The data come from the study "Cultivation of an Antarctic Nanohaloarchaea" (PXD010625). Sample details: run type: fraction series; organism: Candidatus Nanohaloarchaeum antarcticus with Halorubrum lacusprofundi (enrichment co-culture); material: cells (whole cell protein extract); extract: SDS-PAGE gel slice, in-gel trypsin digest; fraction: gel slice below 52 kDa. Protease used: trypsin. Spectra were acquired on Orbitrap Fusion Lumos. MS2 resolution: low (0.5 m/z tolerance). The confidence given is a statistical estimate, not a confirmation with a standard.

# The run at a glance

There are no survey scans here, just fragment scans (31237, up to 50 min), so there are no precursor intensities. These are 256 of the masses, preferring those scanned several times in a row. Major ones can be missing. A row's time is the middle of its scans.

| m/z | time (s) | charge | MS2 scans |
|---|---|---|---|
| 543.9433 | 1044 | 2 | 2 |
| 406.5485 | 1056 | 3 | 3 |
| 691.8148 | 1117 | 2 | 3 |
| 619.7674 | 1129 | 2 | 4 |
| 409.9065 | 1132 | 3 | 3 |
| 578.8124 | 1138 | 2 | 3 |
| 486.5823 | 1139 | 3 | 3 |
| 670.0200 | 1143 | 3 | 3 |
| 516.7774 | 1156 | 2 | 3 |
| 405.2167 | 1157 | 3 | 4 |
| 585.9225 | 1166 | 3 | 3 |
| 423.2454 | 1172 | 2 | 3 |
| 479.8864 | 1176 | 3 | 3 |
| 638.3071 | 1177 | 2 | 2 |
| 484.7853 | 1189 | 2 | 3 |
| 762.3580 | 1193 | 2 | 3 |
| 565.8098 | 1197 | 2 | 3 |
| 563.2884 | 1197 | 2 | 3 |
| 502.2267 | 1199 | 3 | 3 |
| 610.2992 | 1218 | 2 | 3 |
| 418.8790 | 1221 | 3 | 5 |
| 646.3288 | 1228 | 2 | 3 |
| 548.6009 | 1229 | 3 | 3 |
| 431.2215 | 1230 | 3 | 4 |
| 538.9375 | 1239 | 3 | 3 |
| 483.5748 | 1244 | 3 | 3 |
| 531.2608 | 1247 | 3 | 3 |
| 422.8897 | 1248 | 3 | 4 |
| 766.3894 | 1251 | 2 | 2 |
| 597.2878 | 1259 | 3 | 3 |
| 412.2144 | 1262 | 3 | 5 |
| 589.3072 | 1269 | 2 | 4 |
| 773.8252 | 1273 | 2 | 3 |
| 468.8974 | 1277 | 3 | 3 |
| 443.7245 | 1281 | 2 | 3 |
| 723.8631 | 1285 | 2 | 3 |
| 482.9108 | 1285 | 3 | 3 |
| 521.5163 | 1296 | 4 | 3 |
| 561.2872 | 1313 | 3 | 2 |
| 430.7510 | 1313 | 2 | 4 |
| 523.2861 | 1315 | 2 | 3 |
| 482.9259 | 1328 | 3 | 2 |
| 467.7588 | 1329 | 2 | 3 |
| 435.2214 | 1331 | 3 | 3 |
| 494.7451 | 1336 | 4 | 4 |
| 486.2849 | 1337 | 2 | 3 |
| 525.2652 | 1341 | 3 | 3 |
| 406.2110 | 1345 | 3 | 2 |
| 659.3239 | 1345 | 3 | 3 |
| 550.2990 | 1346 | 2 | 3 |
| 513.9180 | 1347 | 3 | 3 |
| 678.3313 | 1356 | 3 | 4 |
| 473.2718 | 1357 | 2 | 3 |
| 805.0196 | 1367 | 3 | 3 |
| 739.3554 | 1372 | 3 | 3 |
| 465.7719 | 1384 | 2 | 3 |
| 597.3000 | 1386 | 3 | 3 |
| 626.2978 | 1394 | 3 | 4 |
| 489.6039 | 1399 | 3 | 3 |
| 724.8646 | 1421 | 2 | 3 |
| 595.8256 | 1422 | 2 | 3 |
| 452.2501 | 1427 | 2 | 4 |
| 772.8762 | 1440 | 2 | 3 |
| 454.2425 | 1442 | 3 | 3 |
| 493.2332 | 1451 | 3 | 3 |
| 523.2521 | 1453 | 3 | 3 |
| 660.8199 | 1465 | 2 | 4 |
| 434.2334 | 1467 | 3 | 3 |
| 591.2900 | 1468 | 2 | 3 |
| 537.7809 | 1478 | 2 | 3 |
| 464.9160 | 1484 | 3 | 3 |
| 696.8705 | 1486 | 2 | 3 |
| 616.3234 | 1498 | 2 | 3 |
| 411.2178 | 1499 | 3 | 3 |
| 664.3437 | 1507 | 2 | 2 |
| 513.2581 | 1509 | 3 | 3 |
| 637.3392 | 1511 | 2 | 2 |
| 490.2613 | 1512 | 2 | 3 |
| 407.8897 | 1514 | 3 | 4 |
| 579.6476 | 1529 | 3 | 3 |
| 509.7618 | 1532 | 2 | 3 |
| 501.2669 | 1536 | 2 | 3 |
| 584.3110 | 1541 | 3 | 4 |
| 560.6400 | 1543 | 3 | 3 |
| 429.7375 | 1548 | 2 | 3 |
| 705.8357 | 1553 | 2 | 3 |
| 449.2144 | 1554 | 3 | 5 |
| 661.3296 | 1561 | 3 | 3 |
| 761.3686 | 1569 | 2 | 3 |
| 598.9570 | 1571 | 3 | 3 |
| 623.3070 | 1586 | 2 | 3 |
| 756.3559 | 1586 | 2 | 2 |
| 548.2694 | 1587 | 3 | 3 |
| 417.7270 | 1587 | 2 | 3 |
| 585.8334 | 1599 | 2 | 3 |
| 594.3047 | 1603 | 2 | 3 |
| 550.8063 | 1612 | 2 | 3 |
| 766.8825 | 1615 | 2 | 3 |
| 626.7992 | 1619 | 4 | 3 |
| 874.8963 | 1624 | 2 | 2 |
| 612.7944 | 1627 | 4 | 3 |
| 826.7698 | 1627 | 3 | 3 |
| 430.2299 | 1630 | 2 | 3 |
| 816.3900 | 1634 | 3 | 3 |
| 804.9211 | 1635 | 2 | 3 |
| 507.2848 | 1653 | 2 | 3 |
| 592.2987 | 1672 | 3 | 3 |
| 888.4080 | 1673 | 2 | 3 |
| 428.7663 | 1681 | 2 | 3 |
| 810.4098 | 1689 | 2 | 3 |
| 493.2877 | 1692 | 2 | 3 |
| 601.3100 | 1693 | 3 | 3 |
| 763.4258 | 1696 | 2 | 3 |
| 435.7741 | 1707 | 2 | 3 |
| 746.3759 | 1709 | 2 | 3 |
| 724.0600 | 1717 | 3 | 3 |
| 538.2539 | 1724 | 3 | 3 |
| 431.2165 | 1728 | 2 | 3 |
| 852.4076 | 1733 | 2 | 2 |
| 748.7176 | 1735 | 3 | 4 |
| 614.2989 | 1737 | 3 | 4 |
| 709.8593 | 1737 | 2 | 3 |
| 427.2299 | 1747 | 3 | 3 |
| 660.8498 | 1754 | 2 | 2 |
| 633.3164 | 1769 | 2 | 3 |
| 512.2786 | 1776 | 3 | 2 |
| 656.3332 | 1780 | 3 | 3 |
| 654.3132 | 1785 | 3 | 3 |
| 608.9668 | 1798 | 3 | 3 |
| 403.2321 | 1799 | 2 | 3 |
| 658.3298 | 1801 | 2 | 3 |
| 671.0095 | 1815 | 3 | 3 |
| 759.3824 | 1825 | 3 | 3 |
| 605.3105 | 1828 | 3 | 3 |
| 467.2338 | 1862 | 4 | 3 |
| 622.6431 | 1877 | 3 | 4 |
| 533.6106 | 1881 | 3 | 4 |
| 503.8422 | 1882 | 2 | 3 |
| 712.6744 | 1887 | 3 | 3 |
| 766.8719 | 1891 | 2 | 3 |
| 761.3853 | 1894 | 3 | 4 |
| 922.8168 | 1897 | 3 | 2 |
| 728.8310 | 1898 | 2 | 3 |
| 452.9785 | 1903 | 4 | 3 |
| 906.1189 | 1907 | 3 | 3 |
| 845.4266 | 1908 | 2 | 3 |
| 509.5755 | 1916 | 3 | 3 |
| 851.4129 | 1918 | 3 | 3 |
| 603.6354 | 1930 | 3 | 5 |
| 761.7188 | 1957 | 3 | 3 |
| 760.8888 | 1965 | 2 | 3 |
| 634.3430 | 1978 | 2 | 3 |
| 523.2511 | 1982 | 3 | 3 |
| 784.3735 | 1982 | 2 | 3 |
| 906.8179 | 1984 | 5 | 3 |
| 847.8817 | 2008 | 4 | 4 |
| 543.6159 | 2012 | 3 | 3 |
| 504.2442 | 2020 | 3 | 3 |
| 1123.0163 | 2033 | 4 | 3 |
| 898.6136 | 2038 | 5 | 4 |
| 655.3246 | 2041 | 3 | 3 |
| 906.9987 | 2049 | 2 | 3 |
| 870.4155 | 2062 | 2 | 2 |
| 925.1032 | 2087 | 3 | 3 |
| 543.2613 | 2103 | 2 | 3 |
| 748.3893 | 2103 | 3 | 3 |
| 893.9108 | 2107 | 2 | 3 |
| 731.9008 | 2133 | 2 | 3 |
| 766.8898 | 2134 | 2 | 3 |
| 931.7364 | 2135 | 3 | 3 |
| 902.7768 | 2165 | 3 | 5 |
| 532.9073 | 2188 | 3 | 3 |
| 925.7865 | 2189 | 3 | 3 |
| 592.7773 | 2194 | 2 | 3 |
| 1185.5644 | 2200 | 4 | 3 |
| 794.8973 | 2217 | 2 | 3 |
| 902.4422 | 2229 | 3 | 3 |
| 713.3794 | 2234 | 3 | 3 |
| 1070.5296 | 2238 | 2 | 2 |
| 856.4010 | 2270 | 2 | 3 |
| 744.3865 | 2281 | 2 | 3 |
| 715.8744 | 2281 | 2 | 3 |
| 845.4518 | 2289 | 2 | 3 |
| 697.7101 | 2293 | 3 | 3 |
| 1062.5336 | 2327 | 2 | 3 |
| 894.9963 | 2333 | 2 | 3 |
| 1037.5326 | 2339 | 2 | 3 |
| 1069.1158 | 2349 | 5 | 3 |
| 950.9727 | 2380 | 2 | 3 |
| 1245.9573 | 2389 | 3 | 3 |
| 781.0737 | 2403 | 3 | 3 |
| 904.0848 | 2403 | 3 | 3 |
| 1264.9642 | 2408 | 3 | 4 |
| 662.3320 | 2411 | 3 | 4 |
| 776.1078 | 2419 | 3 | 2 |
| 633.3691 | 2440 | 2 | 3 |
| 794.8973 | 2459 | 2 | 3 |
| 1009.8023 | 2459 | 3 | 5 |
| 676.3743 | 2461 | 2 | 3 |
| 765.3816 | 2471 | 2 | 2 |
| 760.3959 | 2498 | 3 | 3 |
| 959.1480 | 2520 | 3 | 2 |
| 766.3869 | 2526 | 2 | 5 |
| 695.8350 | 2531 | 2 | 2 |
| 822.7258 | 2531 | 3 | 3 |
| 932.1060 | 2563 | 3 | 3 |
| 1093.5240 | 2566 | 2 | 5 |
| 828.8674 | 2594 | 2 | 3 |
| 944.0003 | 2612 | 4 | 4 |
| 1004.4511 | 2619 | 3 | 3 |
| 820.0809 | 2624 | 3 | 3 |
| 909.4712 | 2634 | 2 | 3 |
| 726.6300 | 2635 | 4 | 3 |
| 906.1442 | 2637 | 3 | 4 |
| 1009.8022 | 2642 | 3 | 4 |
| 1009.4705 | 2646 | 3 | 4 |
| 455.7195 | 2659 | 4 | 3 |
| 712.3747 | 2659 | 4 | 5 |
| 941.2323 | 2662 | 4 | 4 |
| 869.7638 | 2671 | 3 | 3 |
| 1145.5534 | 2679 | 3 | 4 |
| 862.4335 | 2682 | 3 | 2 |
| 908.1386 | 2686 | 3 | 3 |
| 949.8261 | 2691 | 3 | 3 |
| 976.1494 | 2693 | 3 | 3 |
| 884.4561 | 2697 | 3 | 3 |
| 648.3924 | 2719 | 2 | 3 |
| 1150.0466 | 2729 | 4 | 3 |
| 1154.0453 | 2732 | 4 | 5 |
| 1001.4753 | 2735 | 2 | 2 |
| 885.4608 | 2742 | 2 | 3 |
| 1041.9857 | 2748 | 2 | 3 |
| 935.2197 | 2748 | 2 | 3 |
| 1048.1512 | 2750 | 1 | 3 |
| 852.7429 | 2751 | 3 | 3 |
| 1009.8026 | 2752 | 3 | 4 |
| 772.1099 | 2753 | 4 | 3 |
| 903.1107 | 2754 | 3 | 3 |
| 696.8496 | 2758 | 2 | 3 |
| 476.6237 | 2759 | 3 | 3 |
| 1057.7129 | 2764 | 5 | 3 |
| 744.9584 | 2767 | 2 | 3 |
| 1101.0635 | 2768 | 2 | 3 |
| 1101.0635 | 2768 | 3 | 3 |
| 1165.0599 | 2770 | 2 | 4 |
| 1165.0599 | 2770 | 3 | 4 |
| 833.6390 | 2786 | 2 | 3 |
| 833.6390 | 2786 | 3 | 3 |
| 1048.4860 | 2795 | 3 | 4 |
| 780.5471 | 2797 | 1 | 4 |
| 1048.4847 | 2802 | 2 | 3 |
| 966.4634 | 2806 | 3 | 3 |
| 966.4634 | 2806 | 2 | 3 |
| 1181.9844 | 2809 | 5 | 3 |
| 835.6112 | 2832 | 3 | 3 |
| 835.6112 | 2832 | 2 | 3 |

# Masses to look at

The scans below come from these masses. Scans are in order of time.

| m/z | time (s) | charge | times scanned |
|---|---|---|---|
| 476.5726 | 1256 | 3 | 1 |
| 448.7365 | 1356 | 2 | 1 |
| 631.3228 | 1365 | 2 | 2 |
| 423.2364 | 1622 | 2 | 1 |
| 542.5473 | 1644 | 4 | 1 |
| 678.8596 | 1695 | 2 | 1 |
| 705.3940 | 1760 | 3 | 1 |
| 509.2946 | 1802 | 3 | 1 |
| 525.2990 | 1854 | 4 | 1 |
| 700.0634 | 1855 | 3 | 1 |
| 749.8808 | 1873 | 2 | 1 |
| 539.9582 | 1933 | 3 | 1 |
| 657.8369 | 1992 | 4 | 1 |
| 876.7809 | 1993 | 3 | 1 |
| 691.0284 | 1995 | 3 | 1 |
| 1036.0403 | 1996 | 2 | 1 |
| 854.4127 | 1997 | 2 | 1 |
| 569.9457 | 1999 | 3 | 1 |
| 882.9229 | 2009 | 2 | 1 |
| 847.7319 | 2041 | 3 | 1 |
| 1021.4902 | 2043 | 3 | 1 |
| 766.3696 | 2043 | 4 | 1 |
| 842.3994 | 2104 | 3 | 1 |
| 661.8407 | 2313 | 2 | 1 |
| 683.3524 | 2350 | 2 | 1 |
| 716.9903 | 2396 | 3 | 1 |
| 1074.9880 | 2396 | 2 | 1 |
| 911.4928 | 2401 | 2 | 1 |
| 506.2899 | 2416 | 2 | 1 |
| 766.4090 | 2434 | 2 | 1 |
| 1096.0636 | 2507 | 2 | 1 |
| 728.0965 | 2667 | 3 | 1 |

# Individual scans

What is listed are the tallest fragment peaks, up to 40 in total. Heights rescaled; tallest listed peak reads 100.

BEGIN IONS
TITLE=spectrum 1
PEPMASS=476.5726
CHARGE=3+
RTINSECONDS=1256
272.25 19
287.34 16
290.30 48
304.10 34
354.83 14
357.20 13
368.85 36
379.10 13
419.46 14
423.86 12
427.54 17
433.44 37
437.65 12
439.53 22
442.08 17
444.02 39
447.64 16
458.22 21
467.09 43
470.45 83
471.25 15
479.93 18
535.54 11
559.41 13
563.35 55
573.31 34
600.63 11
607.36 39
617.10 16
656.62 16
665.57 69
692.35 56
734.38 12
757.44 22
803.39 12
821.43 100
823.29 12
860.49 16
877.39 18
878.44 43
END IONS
ID: AREIHEEYQPR
P(correct): 0.99
Fragment matches:
y6: 821.43
y5: 692.35
y4: 563.35
b5: 607.36
b7++: 433.44
b6++: 368.85
b5++: 304.10
y2: 272.25
y7++: 479.93
b3: 357.20
y6-H2O: 803.39

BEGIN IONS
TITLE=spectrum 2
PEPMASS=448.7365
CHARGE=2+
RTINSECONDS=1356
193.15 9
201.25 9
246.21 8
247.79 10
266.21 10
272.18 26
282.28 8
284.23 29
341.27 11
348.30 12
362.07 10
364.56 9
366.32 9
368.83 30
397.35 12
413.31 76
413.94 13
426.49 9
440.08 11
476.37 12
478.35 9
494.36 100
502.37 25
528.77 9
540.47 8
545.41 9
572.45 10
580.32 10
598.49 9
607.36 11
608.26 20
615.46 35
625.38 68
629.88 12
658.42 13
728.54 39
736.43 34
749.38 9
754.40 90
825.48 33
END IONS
ID: AAEMPLHK
P(correct): 0.98
Fragment matches:
y4: 494.36
y6: 754.40
y7++: 413.31
y5: 625.38
y7: 825.48
y2: 284.23
b3: 272.18
y4-H2O: 476.37
y3: 397.35
precursor-H2O++: 440.08
y2-H2O: 266.21
y4++: 247.79

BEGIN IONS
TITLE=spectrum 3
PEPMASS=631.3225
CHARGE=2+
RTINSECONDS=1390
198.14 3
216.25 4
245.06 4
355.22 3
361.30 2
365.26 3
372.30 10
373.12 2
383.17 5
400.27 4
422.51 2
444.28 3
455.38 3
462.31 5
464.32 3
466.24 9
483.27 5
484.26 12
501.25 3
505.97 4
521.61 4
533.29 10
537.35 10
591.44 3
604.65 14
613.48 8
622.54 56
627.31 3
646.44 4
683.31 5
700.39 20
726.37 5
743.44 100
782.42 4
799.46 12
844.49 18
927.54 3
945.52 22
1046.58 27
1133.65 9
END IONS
ID: QSTTTPIATGER
P(correct): 0.99
Fragment matches:
y7: 743.44
precursor-H2O++: 622.54
y10: 1046.58
y9: 945.52
y8: 844.49
y7++: 372.30
y5: 533.29
y11: 1133.65
y4: 462.31
y7-NH3: 726.37
b2: 216.25
b4-H2O: 400.27
b8-H2O: 782.42
y6: 646.44
y9-H2O: 927.54
y9-H2O++: 464.32
b5-H2O: 501.25
y4-H2O: 444.28
b2-H2O: 198.14
y3: 361.30

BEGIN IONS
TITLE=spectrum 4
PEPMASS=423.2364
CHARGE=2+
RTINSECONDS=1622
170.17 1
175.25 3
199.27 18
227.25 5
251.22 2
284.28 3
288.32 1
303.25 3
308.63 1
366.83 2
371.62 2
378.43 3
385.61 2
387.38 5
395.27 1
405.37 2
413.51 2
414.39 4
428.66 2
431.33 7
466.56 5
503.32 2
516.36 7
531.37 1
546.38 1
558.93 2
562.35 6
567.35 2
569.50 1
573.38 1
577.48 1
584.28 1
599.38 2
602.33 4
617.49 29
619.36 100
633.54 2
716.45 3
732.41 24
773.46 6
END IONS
ID: LLGMQGAR
P(correct): 0.99
Fragment matches:
y6: 619.36
y7: 732.41
a2: 199.27
y4: 431.33
y5: 562.35
b2: 227.25
a4: 387.38
y6-NH3: 602.33
y1: 175.25
y3: 303.25
b3: 284.28
y7++: 366.83

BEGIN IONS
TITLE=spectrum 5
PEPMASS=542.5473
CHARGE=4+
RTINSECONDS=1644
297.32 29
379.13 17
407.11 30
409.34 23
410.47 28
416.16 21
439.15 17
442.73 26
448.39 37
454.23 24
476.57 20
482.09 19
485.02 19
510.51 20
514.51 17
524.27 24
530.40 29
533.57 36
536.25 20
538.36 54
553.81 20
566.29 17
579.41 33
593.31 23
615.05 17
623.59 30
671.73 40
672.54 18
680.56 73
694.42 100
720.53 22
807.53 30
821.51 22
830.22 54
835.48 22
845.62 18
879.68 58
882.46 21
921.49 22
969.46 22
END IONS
ID: RLHADLEKGPQNIDAVYVK at M+1
P(correct): 0.99
Fragment matches:
y6: 694.42
b12++: 680.56
b16++: 879.68
b15++: 830.22
y5: 579.41
y7: 807.53
b11++: 623.59
b5++: 297.32
b12+++: 454.23
y3: 409.34
b5: 593.31
y8: 921.49
b7: 835.48

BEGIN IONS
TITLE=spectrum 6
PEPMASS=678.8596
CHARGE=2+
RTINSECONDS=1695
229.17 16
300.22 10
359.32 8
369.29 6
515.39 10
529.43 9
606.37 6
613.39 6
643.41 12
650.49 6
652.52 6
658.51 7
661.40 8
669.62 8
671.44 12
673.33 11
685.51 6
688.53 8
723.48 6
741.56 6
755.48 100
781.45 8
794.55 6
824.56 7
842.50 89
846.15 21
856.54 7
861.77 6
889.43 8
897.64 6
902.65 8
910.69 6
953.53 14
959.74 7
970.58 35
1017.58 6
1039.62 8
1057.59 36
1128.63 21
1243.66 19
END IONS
ID: IDASQSPEAVIAR
P(correct): 0.99
Fragment matches:
y7: 755.48
y8: 842.50
y10: 1057.59
y9: 970.58
y11: 1128.63
y12: 1243.66
b2: 229.17
y9-NH3: 953.53
a7: 671.44
b5: 515.39
b3: 300.22
y5: 529.43
y3: 359.32
y10-H2O: 1039.62
y6: 658.51
y8-H2O: 824.56
y12-H2O++: 613.39

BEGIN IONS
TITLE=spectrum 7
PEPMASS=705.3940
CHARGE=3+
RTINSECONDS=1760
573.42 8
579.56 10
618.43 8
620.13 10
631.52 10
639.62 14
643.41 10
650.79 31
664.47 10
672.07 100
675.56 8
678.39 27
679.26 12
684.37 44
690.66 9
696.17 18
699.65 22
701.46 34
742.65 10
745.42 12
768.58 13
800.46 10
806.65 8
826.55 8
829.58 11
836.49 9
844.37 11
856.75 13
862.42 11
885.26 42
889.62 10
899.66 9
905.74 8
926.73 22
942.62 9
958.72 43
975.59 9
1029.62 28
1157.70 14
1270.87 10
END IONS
ID: TPM[Oxidation]GTQIVLKAEKPGMVIGK
P(correct): 0.99
Fragment matches:
y19+++: 672.07
y18++ or y9: 958.72
y17++: 885.26
y7: 701.46
y10: 1029.62
precursor-H2O+++: 699.65
y11: 1157.70
y18+++: 639.62
y16++: 856.75
b7: 745.42
b8: 844.37
y8: 829.58
y12: 1270.87
b12++: 643.41
y11++: 579.56
b17++: 899.66
b19-H2O++: 975.59
b8-H2O: 826.55

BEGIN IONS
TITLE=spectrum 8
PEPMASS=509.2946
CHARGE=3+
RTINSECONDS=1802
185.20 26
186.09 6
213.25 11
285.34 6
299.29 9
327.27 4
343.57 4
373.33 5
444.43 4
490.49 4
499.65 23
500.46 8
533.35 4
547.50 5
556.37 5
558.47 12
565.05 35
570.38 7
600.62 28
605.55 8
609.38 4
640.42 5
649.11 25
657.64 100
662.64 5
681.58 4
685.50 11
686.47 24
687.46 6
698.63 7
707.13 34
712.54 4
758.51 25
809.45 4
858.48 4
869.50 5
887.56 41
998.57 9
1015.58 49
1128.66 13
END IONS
ID: IVNALQEAEGKVVR
P(correct): 0.99
Fragment matches:
y12++: 657.64
y9: 1015.58
y8: 887.56
y10++: 565.05
y13++: 707.13
y11++: 600.62
a2: 185.20
y7: 758.51
y9-H2O++ or y9-NH3++: 499.65
y10: 1128.66
y5: 558.47
b2: 213.25
a3: 299.29
y9-NH3: 998.57
y3: 373.33
y8-H2O: 869.50
b3: 327.27
y8++: 444.43

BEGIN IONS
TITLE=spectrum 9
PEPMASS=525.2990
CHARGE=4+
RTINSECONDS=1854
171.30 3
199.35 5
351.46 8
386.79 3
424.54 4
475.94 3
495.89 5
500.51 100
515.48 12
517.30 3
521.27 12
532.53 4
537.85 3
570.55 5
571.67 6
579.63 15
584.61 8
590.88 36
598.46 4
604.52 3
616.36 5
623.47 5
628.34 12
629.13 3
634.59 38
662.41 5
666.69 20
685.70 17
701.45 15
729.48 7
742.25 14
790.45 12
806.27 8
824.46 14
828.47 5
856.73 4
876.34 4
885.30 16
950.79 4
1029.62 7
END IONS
Against scan 7, this peptide measures about 15.99 Da lighter. Recurring here: scan 7's y7, y10, y11++, y16++ and y17++. Shifted by that mass, divided by the ion's charge: scan 7's b7 to 729.48, b8 to 828.47, y19+++ to 666.69.
ID: TPMGTQIVLKAEKPGMVIGK
P(correct): 0.99
Fragment matches:
y19+++: 666.69
y13++: 685.70
y17++: 885.30
y7: 701.45
y11++: 579.63
y14++: 742.25
y10++: 515.48
precursor-H2O++++: 521.27
y18-H2O+++: 628.34
y17-H2O+++: 584.61
y7++: 351.46
y15++: 806.27
y10: 1029.62
b7: 729.48
b2: 199.35
b8: 828.47
b6: 616.36
b6-H2O: 598.46
y18++: 950.79
y16++: 856.73
y12+++: 424.54
y11+++: 386.79
y6: 604.52
y15+++: 537.85
a2: 171.30

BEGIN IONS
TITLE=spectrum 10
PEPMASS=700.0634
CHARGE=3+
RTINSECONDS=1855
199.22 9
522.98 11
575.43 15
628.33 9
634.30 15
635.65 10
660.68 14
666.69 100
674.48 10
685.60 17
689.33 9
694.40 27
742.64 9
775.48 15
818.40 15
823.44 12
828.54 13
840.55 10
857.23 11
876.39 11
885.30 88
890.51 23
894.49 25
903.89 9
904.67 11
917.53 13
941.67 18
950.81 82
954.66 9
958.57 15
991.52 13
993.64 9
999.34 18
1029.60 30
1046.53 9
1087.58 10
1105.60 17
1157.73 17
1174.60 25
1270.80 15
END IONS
Same neutral mass as scan 9, at another charge and at about the same time. The peaks in common include scan 9's b2, b8, y10, y13++, y17++, y18++ and y19+++.
ID: TPMGTQIVLKAEKPGMVIGK
P(correct): 0.90
Fragment matches:
y19+++: 666.69
y17++: 885.30
y18++: 950.81
y10: 1029.60
precursor-H2O+++: 694.40
y19++: 999.34
y13++: 685.60
y11: 1157.73
y18+++: 634.30
y9: 958.57
y12: 1270.80
b8: 828.54
b12++: 635.65
b2: 199.22

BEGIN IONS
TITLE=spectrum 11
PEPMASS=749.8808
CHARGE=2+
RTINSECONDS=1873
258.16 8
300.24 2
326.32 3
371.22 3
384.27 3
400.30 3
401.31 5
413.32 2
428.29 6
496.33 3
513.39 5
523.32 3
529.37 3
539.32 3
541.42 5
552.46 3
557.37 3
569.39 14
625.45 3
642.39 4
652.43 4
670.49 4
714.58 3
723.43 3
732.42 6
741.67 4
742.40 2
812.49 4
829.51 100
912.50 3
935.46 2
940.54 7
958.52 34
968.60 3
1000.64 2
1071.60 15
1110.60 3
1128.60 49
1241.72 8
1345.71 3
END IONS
ID: GAELGLEPYPAPER
P(correct): 0.99
Fragment matches:
y7: 829.51
y10: 1128.60
y8: 958.52
y9: 1071.60
y5: 569.39
y11: 1241.72
b3: 258.16
y8-H2O: 940.54
b5: 428.29
y6: 732.42
b6: 541.42
a6: 513.39
y3: 401.31
b7: 670.49
y7-NH3: 812.49
a7: 642.39
b7-H2O: 652.43
y3-NH3: 384.27
b6-H2O: 523.32
y10-H2O: 1110.60
a5: 400.30
b4: 371.22
b9-H2O: 912.50

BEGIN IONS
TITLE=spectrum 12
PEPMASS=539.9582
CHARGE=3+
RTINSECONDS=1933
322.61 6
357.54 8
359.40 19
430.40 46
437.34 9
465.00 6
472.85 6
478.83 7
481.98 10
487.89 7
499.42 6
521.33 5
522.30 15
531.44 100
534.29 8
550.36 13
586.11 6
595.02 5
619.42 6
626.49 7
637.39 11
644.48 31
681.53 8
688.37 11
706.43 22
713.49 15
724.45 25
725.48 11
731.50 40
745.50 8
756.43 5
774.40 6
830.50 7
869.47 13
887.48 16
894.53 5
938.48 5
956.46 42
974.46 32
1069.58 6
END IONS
ID: unassigned

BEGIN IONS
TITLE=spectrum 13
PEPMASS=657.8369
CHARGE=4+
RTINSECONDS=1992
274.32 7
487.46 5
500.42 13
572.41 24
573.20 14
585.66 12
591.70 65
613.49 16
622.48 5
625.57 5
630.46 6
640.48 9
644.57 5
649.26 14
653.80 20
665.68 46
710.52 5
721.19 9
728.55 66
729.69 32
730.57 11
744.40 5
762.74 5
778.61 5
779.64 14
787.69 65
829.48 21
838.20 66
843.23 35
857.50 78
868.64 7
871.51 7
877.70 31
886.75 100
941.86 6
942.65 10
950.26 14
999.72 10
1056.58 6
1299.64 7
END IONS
ID: IRTELDEPTDEWGIRVESVEVR
P(correct): 0.99
Fragment matches:
y15++: 886.75
b7: 857.50
b6: 728.55
y14++: 838.20
y13++: 787.69
y15+++: 591.70
y11++: 665.68
b6 13C: 729.69
y15-H2O++: 877.70
y5-NH3 or y10++: 572.41
precursor-H2O++++: 653.80
b5: 613.49
b4: 500.42
y17-H2O++: 999.72
y12-H2O++: 721.19
b11: 1299.64
y2: 274.32
y13-H2O++: 778.61

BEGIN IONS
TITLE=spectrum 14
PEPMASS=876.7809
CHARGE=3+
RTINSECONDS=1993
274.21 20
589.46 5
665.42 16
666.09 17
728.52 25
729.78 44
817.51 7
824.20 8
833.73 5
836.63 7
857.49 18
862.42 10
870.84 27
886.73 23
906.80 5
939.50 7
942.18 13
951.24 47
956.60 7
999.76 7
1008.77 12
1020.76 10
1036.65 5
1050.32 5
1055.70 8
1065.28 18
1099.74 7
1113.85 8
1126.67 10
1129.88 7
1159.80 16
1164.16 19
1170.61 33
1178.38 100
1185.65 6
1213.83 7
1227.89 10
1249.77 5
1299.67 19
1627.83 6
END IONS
Same neutral mass as scan 13, in a different charge state and at about the same time. Recurring here: scan 13's b6, b7, b11, y2, y11++ and y15++.
ID: IRTELDEPTDEWGIRVESVEVR
P(correct): 0.99
Fragment matches:
b20++: 1178.38
y16++: 951.24
y12++: 729.78
b10: 1170.61
precursor-H2O+++: 870.84
b6: 728.52
y15++: 886.73
y2: 274.21
b11: 1299.67
y18++: 1065.28
b7: 857.49
y11++: 665.42
y16-H2O++: 942.18
y17++: 1008.77
y10-NH3: 1126.67
b21++: 1227.89
b17++: 1020.76
b19++: 1113.85
y7: 817.51
y17-H2O++: 999.76
y19++: 1129.88
a14: 1627.83
y5: 589.46
b15++: 906.80

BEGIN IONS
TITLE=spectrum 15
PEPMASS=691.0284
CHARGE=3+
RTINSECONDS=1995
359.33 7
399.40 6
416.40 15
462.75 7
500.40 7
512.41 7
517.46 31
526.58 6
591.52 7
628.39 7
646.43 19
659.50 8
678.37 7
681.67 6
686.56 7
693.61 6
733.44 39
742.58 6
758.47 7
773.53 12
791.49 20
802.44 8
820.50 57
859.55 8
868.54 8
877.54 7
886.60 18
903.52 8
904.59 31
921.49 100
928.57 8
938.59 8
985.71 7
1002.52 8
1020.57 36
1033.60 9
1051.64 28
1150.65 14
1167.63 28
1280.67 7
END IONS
ID: YKTPTSILFVTSSETGPSR
P(correct): 0.99
Fragment matches:
y9: 921.49
y8: 820.50
y7: 733.44
y10: 1020.57
b8: 904.59
y5: 517.46
b9: 1051.64
y11: 1167.63
b7 or y15++: 791.49
y6: 646.43
b8-H2O: 886.60
y4: 416.40
b10 or y11-NH3: 1150.65
b7-H2O: 773.53
b9-H2O: 1033.60
y9-H2O: 903.52
y8-H2O: 802.44
y10-H2O: 1002.52
y12: 1280.67
y3: 359.33
b5: 591.52
y5-NH3: 500.40
b6: 678.37
y6-H2O: 628.39
b9++: 526.58

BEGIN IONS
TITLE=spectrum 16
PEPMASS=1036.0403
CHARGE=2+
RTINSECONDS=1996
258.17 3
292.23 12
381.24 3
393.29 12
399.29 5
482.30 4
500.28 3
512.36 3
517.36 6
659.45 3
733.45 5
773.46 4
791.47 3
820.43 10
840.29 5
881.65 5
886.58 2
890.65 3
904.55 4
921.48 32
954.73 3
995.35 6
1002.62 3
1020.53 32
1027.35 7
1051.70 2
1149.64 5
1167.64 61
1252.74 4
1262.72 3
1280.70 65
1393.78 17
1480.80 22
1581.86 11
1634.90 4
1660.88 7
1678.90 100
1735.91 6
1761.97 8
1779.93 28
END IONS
The same neutral mass as scan 15, in a different charge state and at about the same time. The peaks in common include scan 15's b9, y5, y7, y8, y9, y10, y11 and y12.
ID: YKTPTSILFVTSSETGPSR
P(correct): 0.99
Fragment matches:
y16: 1678.90
y12: 1280.70
y11: 1167.64
y10: 1020.53
y9: 921.48
y17: 1779.93
y14: 1480.80
y13: 1393.78
b3: 393.29
b2: 292.23
y15: 1581.86
y8: 820.43
y17-H2O: 1761.97
y16-H2O: 1660.88
y5: 517.36
y4-NH3: 399.29
y11-H2O: 1149.64
y7: 733.45
y17-H2O++: 881.65
b8: 904.55
b7-H2O: 773.46
y12-H2O: 1262.72
b7: 791.47
y10-H2O: 1002.62
y17++: 890.65
y18++: 954.73
y5-NH3: 500.28
b9: 1051.70
b8-H2O: 886.58

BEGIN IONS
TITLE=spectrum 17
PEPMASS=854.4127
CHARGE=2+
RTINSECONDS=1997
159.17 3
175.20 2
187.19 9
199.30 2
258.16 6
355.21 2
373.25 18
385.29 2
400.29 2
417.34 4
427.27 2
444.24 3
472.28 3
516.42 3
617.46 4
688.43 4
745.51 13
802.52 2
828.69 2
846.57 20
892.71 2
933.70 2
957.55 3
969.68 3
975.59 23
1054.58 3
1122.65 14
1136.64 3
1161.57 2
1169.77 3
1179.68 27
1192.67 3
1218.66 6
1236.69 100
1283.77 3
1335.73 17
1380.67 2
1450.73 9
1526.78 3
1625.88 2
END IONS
ID: DAADVGGFETGATVLER
P(correct): 0.99
Fragment matches:
y12: 1236.69
y11: 1179.68
y9: 975.59
y8: 846.57
b4: 373.25
y13: 1335.73
y10: 1122.65
y7: 745.51
y14: 1450.73
b2: 187.19
b3: 258.16
y12-H2O: 1218.66
y5: 617.46
y3: 417.34
y6: 688.43
y9-H2O: 957.55
a2: 159.17
b5: 472.28
b13: 1192.67
y4: 516.42
a5: 444.24
y11-H2O: 1161.57
y1: 175.20
b4-H2O: 355.21
y3-NH3: 400.29

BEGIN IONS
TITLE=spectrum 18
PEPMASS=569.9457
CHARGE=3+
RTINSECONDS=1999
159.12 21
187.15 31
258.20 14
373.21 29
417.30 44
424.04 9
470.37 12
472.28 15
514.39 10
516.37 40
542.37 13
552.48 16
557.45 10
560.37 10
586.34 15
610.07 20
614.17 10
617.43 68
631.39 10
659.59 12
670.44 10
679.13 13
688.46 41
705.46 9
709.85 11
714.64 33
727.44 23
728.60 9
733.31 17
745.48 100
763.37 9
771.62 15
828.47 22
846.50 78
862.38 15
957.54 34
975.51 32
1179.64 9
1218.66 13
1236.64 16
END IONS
Same neutral mass as scan 17, at another charge and at about the same time. Recurring here: scan 17's y4, y5, y6, y7, y8, y9, y11 and y12.
ID: DAADVGGFETGATVLER
P(correct): 0.99
Fragment matches:
y7: 745.48
y8: 846.50
y5: 617.43
y3: 417.30
y6: 688.46
y4: 516.37
y9: 975.51
b2: 187.15
b4: 373.21
y7-H2O: 727.44
y8-H2O: 828.47
a2: 159.12
y12-H2O++: 610.07
b8: 733.31
y12: 1236.64
b9: 862.38
b7: 586.34
b5: 472.28
b3: 258.20
y12-H2O: 1218.66
y13-H2O++: 659.59
y6-H2O: 670.44
y11: 1179.64
y7-H2O 13C: 728.60
y8++: 424.04

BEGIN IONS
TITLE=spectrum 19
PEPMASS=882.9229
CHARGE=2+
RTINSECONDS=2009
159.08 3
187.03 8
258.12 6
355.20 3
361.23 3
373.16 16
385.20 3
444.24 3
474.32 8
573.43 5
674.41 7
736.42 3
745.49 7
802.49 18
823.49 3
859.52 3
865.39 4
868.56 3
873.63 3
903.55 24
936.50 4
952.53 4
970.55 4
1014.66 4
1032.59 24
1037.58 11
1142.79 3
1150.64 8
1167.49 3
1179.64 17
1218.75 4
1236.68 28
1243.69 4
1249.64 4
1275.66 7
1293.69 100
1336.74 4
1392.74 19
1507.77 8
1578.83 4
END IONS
Against scan 18, the neutral mass is about 57.02 Da heavier. Shared peaks include scan 18's b2, b3 and b4. Shifted by that mass: scan 18's y3 to 474.32, y4 to 573.43, y5 to 674.41, y6 to 745.49, y7 to 802.49.
ID: DAADVGGFETGATVLE[Carbamidomethyl]R
P(correct): 0.75
Fragment matches:
y12: 1293.69
y11: 1236.68
y9: 1032.59
y8: 903.55
y13: 1392.74
y7: 802.49
y10: 1179.64
b4: 373.16
b2: 187.03
y14: 1507.77
y3: 474.32
y5: 674.41
y6: 745.49
y12-H2O: 1275.66
b3: 258.12
y4: 573.43
y11-H2O: 1218.75
y15: 1578.83
y9-H2O: 1014.66
y2: 361.23
a2: 159.08
b4-H2O: 355.20
a5: 444.24

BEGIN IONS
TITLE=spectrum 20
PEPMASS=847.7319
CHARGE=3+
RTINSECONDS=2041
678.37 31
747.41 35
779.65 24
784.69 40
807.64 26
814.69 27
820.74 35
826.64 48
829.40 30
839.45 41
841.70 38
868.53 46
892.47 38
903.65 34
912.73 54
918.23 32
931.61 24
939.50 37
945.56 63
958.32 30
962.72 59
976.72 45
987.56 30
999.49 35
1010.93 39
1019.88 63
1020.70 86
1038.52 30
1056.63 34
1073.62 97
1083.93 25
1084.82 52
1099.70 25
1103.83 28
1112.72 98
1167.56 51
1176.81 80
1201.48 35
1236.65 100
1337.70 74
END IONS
ID: [Acetyl]-M[Oxidation]QGQSQQQAYDRGITIFSPDGR
P(correct): 0.90
Fragment matches:
y20++: 1112.72
y21++: 1176.81
y18++: 1019.88
y16++: 912.73
y17++: 976.72
y14++: 784.69
precursor-H2O+++: 841.70
y8: 892.47
y6: 678.37
y20-H2O++: 1103.83
y19++: 1083.93

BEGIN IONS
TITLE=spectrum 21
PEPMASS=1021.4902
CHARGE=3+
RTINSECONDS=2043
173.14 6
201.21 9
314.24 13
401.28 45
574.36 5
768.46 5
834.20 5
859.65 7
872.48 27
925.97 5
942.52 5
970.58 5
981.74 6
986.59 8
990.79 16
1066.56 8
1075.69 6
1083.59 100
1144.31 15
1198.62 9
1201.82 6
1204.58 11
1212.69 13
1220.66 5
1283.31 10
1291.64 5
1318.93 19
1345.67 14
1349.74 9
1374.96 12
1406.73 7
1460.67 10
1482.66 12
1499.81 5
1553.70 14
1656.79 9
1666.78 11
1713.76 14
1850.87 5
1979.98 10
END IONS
ID: SLILAYDHGLEHGPVDFDPNPSTADPER
P(correct): 0.99
Fragment matches:
y10: 1083.59
y3: 401.28
y8: 872.48
y24++: 1318.93
b18++ or y18++: 990.79
y21++: 1144.31
y12: 1345.67
y16: 1713.76
b3: 314.24
b11: 1212.69
y25++: 1374.96
y23++: 1283.31
y13: 1460.67
y18 or b18: 1979.98
b12: 1349.74
y11: 1198.62
b2: 201.21
y15: 1656.79
y9: 986.59
b16++: 859.65
b13: 1406.73
y20++: 1075.69
y22++: 1201.82
a2: 173.14
b9: 970.58
y17: 1850.87
y17++: 925.97
a9: 942.52

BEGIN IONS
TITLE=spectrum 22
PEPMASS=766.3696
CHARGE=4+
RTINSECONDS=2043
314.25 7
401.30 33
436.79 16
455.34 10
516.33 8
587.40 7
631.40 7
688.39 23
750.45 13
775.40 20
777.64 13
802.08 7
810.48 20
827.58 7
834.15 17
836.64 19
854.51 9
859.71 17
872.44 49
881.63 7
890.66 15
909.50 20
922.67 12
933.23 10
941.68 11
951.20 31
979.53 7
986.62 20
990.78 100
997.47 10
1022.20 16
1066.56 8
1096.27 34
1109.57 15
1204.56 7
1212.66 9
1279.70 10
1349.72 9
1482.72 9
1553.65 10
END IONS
Same neutral mass as scan 21, in a different charge state and at about the same time. Shared peaks include that scan's b3, b11, b12, b16++, y3, y8 and y9.
ID: SLILAYDHGLEHGPVDFDPNPSTADPER
P(correct): 0.99
Fragment matches:
y18++ or b18++: 990.78
y8: 872.44
b20++: 1096.27
y3: 401.30
y6: 688.39
y9: 986.62
y7: 775.40
b16++: 859.71
y8++: 436.79
b17++: 933.23
b12: 1349.72
b11: 1212.66
y8-H2O: 854.51
y10-NH3 or y20-H2O++: 1066.56
y4: 516.33
b15++: 802.08
y5: 587.40
b3: 314.25

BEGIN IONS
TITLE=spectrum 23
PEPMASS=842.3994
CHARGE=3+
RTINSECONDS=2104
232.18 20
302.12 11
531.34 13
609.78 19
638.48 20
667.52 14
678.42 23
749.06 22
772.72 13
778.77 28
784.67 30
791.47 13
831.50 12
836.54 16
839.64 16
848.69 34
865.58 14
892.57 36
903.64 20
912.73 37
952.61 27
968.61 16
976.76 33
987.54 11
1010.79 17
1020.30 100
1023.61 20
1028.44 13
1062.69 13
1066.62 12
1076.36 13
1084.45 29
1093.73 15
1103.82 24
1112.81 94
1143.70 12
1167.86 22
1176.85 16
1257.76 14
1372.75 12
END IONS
Against scan 20, this peptide measures about 16.00 Da lighter. The peaks in common include scan 20's y6, y8, y14++, y16++, y17++, y18++, y20++ and y21++.
ID: [Acetyl]-MQGQSQQQAYDRGITIFSPDGR
P(correct): 0.99
Fragment matches:
y18++: 1020.30
y20++: 1112.81
y16++: 912.73
y8: 892.57
y15++: 848.69
y17++: 976.76
y14++: 784.67
y19++: 1084.45
y20-H2O++: 1103.82
y6: 678.42
y13++: 749.06
y16-H2O++: 903.64
y2: 232.18
y11++: 609.78
y21++: 1176.85
precursor-H2O+++: 836.54
y15-H2O++: 839.64
y12++: 667.52
y5: 531.34
y10: 1062.69
y7: 791.47
y9-H2O: 987.54
b2: 302.12

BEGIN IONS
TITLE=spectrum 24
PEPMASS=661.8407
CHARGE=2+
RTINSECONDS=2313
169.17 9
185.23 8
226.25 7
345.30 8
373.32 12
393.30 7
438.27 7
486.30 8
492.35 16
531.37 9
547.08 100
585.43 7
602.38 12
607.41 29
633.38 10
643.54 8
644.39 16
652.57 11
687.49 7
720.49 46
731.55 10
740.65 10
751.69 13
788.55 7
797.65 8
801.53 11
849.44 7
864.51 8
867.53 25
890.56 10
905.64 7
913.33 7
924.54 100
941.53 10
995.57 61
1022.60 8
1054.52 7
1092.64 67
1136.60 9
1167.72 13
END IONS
ID: ETPAGFIDVFAR
P(correct): 0.99
Fragment matches:
y10++: 547.08
y8: 924.54
y10: 1092.64
y9: 995.57
y6: 720.49
y5: 607.41
y7: 867.53
y4: 492.35
b5-H2O: 438.27
y7-H2O: 849.44
b6-H2O: 585.43
y3: 393.30

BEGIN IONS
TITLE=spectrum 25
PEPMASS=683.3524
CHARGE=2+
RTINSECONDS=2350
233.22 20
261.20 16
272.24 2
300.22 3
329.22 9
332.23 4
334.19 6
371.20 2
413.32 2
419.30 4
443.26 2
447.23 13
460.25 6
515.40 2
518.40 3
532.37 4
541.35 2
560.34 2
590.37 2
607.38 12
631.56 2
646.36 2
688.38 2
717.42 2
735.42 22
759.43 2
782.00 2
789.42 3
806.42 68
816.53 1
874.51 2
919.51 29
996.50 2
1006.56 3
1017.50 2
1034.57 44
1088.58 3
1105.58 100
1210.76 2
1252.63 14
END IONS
ID: LFADIAQFMGPR
P(correct): 0.99
Fragment matches:
y10: 1105.58
y7: 806.42
y9: 1034.57
y8: 919.51
y6: 735.42
a2: 233.22
b2: 261.20
y11: 1252.63
b4: 447.23
y5: 607.38
y3: 329.22
y4: 460.25
a5: 532.37
b3: 332.23
a4: 419.30
y10-NH3: 1088.58
y7-NH3: 789.42
y6-H2O: 717.42
b7: 759.43
y9-NH3: 1017.50
y2: 272.24
b5: 560.34

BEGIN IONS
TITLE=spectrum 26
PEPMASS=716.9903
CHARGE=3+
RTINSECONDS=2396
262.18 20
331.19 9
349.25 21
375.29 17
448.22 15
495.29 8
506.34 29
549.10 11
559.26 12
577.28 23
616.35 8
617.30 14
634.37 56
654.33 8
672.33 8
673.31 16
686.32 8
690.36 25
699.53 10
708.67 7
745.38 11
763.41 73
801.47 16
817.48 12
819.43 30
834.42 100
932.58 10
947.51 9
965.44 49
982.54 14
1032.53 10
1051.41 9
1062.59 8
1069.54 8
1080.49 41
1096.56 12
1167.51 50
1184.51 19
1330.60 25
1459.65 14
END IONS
ID: NSFVEIEYSDMAEQMLSR
P(correct): 0.99
Fragment matches:
y7: 834.42
y6: 763.41
y5: 634.37
y10: 1167.51
y8: 965.44
y9: 1080.49
b7: 819.43
y4: 506.34
y11: 1330.60
b6: 690.36
b5: 577.28
b3: 349.25
y2: 262.18
b10: 1184.51
y3: 375.29
b7-H2O: 801.47
b6-NH3: 673.31
b4: 448.22
y5-NH3: 617.30
b8: 982.54
y12: 1459.65
b5-H2O: 559.26
y7-NH3: 817.48
y6-H2O: 745.38
y8-H2O: 947.51
b3-H2O: 331.19
b9-H2O: 1051.41
b9: 1069.54
b6-H2O: 672.33
y5-H2O: 616.35
y9-H2O: 1062.59

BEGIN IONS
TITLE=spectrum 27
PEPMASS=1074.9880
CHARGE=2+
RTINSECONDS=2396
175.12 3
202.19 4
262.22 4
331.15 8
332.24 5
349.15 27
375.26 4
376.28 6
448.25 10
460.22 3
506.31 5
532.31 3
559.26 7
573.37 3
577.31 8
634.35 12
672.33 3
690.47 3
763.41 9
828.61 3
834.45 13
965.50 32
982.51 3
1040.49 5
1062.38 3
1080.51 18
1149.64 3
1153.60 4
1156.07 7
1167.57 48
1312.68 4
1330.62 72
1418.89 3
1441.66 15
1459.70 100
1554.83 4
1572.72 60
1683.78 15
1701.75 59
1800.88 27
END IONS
The same neutral mass as scan 26, at another charge and at about the same time. Recurring here: scan 26's y5, y6, y7, y8, y9, y10, y11 and y12.
ID: NSFVEIEYSDMAEQMLSR
P(correct): 0.90
Fragment matches:
y12: 1459.70
y11: 1330.62
y13: 1572.72
y14: 1701.75
y10: 1167.57
y8: 965.50
b3: 349.15
y15: 1800.88
y9: 1080.51
y12-H2O: 1441.66
y14-H2O: 1683.78
y7: 834.45
y5: 634.35
b4: 448.25
y6: 763.41
b3-H2O: 331.15
b5: 577.31
b5-H2O: 559.26
y4: 506.31
y2: 262.22
b2: 202.19
y13-H2O: 1554.83
y3: 375.26
y11-H2O: 1312.68
b6-H2O: 672.33
b6: 690.47
y10-H2O: 1149.64
y1: 175.12
b8: 982.51
y9-H2O: 1062.38

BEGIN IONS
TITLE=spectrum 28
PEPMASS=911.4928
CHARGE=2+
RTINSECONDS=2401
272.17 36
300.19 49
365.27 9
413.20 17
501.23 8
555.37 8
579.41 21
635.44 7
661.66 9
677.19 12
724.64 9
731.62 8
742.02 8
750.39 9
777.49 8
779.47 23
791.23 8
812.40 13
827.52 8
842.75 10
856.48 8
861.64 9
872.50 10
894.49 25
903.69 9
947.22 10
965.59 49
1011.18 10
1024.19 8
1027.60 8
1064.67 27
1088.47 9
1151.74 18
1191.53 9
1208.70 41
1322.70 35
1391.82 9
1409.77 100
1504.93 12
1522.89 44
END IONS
ID: LWISNGSVADTVTLFAK
P(correct): 0.99
Fragment matches:
y14: 1409.77
b2: 300.19
y9: 965.59
y15: 1522.89
y12: 1208.70
a2: 272.17
y13: 1322.70
y10: 1064.67
y8: 894.49
y7: 779.47
y5: 579.41
y11: 1151.74
b3: 413.20
y15-H2O: 1504.93
y14-H2O: 1391.82
y3: 365.27

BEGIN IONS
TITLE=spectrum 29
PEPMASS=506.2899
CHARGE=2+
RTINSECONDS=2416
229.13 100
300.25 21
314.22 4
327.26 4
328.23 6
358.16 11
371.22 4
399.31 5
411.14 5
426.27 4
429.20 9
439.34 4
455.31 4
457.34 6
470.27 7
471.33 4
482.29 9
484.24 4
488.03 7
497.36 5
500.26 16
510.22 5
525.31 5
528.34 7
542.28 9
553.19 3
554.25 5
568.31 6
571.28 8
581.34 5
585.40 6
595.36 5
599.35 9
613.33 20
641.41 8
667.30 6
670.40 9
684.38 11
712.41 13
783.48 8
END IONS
ID: AALEDLVAPL
P(correct): 0.90
Fragment matches:
y2: 229.13
y3: 300.25
b6: 613.33
b5: 500.26
b7: 712.41
a7: 684.38
b5-H2O: 482.29
b8: 783.48
a6: 585.40
y4: 399.31
precursor-H2O++: 497.36
b6-H2O: 595.36

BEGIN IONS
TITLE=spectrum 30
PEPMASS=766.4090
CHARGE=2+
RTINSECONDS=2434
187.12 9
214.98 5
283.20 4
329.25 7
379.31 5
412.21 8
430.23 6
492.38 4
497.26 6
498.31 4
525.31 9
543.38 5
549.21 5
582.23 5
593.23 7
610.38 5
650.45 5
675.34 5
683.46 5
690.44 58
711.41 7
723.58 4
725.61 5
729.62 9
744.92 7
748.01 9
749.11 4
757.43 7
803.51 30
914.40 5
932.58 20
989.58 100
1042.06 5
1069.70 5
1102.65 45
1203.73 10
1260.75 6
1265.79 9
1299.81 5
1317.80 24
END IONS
ID: DVGGTLGELPTLFGR
P(correct): 0.99
Fragment matches:
y9: 989.58
y6: 690.44
y10: 1102.65
y7: 803.51
y13: 1317.80
y8: 932.58
y11: 1203.73
a2: 187.12
b6-H2O: 525.31
b5-H2O: 412.21
b8-H2O: 711.41
precursor-H2O++: 757.43
b4: 329.25
b5: 430.23
y12: 1260.75
b6: 543.38
y13-H2O++: 650.45
y3: 379.31
y13-H2O: 1299.81
b7-H2O: 582.23
y4: 492.38

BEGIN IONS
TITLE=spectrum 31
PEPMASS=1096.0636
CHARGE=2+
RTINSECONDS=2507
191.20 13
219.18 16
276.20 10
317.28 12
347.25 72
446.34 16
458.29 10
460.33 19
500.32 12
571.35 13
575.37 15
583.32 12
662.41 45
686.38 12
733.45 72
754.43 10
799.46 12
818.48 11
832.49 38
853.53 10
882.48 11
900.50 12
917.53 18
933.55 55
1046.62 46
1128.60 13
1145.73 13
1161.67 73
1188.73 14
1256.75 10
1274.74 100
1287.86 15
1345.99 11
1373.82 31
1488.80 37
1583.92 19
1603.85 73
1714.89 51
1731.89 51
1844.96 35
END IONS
ID: AFQIQDDVLDLTVASEELGK
P(correct): 0.99
Fragment matches:
y12: 1274.74
y11: 1161.67
y15: 1603.85
b3: 347.25
y7: 733.45
y9: 933.55
y16-NH3: 1714.89
y16: 1731.89
y10: 1046.62
y6: 662.41
y8: 832.49
y14: 1488.80
y17: 1844.96
y13: 1373.82
b4: 460.33
b8: 917.53
b2: 219.18
y4: 446.34
y5: 575.37
a2: 191.20
b10-NH3: 1128.60
b10: 1145.73
b5-NH3: 571.35
b6-NH3: 686.38
b8-NH3: 900.50
y3: 317.28
b7: 818.48
y12-H2O: 1256.75

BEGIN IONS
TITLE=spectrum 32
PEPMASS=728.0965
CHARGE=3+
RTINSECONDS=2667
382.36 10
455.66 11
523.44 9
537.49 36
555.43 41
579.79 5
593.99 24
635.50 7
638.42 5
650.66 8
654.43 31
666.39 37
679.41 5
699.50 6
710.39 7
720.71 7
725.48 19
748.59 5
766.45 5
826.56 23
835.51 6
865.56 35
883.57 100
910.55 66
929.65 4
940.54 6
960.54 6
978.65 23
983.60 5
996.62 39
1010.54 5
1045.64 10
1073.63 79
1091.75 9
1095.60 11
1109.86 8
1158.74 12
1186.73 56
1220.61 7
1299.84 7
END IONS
ID: RPADLLPFYLLGTAVPVIAR
P(correct): 0.99
Fragment matches:
y9: 883.57
b9: 1073.63
b8: 910.55
b10: 1186.73
y5: 555.43
y10: 996.62
b6: 666.39
b9++: 537.49
y9-H2O: 865.56
y6: 654.43
b10++: 593.99
y10-H2O: 978.65
y8: 826.56
y7: 725.48
a10: 1158.74
b8++: 455.66
a9: 1045.64
b7++: 382.36
y11-H2O: 1091.75
y11: 1109.86
b11++: 650.66
b11: 1299.84
y13++: 710.39
a6: 638.42
y17++: 929.65

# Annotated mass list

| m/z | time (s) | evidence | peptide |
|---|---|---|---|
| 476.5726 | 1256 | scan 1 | AREIHEEYQPR |
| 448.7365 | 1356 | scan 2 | AAEMPLHK |
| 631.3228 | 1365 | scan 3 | QSTTTPIATGER |
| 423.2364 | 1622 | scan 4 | LLGMQGAR |
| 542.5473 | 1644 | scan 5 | RLHADLEKGPQNIDAVYVK at M+1 |
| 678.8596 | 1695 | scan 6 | IDASQSPEAVIAR |
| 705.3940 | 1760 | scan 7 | TPM[Oxidation]GTQIVLKAEKPGMVIGK |
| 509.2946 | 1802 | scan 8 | IVNALQEAEGKVVR |
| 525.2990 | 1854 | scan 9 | TPMGTQIVLKAEKPGMVIGK |
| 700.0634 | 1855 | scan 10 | TPMGTQIVLKAEKPGMVIGK |
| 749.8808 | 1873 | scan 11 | GAELGLEPYPAPER |
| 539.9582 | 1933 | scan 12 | not assigned |
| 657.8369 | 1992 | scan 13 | IRTELDEPTDEWGIRVESVEVR |
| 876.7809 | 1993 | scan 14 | IRTELDEPTDEWGIRVESVEVR |
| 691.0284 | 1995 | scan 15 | YKTPTSILFVTSSETGPSR |
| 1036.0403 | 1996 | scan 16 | YKTPTSILFVTSSETGPSR |
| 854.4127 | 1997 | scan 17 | DAADVGGFETGATVLER |
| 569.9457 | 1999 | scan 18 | DAADVGGFETGATVLER |
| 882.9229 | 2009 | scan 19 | DAADVGGFETGATVLE[Carbamidomethyl]R (uncertain) |
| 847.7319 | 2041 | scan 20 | [Acetyl]-M[Oxidation]QGQSQQQAYDRGITIFSPDGR |
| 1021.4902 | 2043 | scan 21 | SLILAYDHGLEHGPVDFDPNPSTADPER |
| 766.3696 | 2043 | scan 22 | SLILAYDHGLEHGPVDFDPNPSTADPER |
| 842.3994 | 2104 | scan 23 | [Acetyl]-MQGQSQQQAYDRGITIFSPDGR |
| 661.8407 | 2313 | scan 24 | ETPAGFIDVFAR |
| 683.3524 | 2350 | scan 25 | LFADIAQFMGPR |
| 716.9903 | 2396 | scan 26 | NSFVEIEYSDMAEQMLSR |
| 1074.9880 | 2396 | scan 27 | NSFVEIEYSDMAEQMLSR |
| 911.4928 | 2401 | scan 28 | LWISNGSVADTVTLFAK |
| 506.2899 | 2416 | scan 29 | AALEDLVAPL |
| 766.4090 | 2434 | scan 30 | DVGGTLGELPTLFGR |
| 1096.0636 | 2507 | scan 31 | AFQIQDDVLDLTVASEELGK |
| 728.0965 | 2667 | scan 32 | RPADLLPFYLLGTAVPVIAR |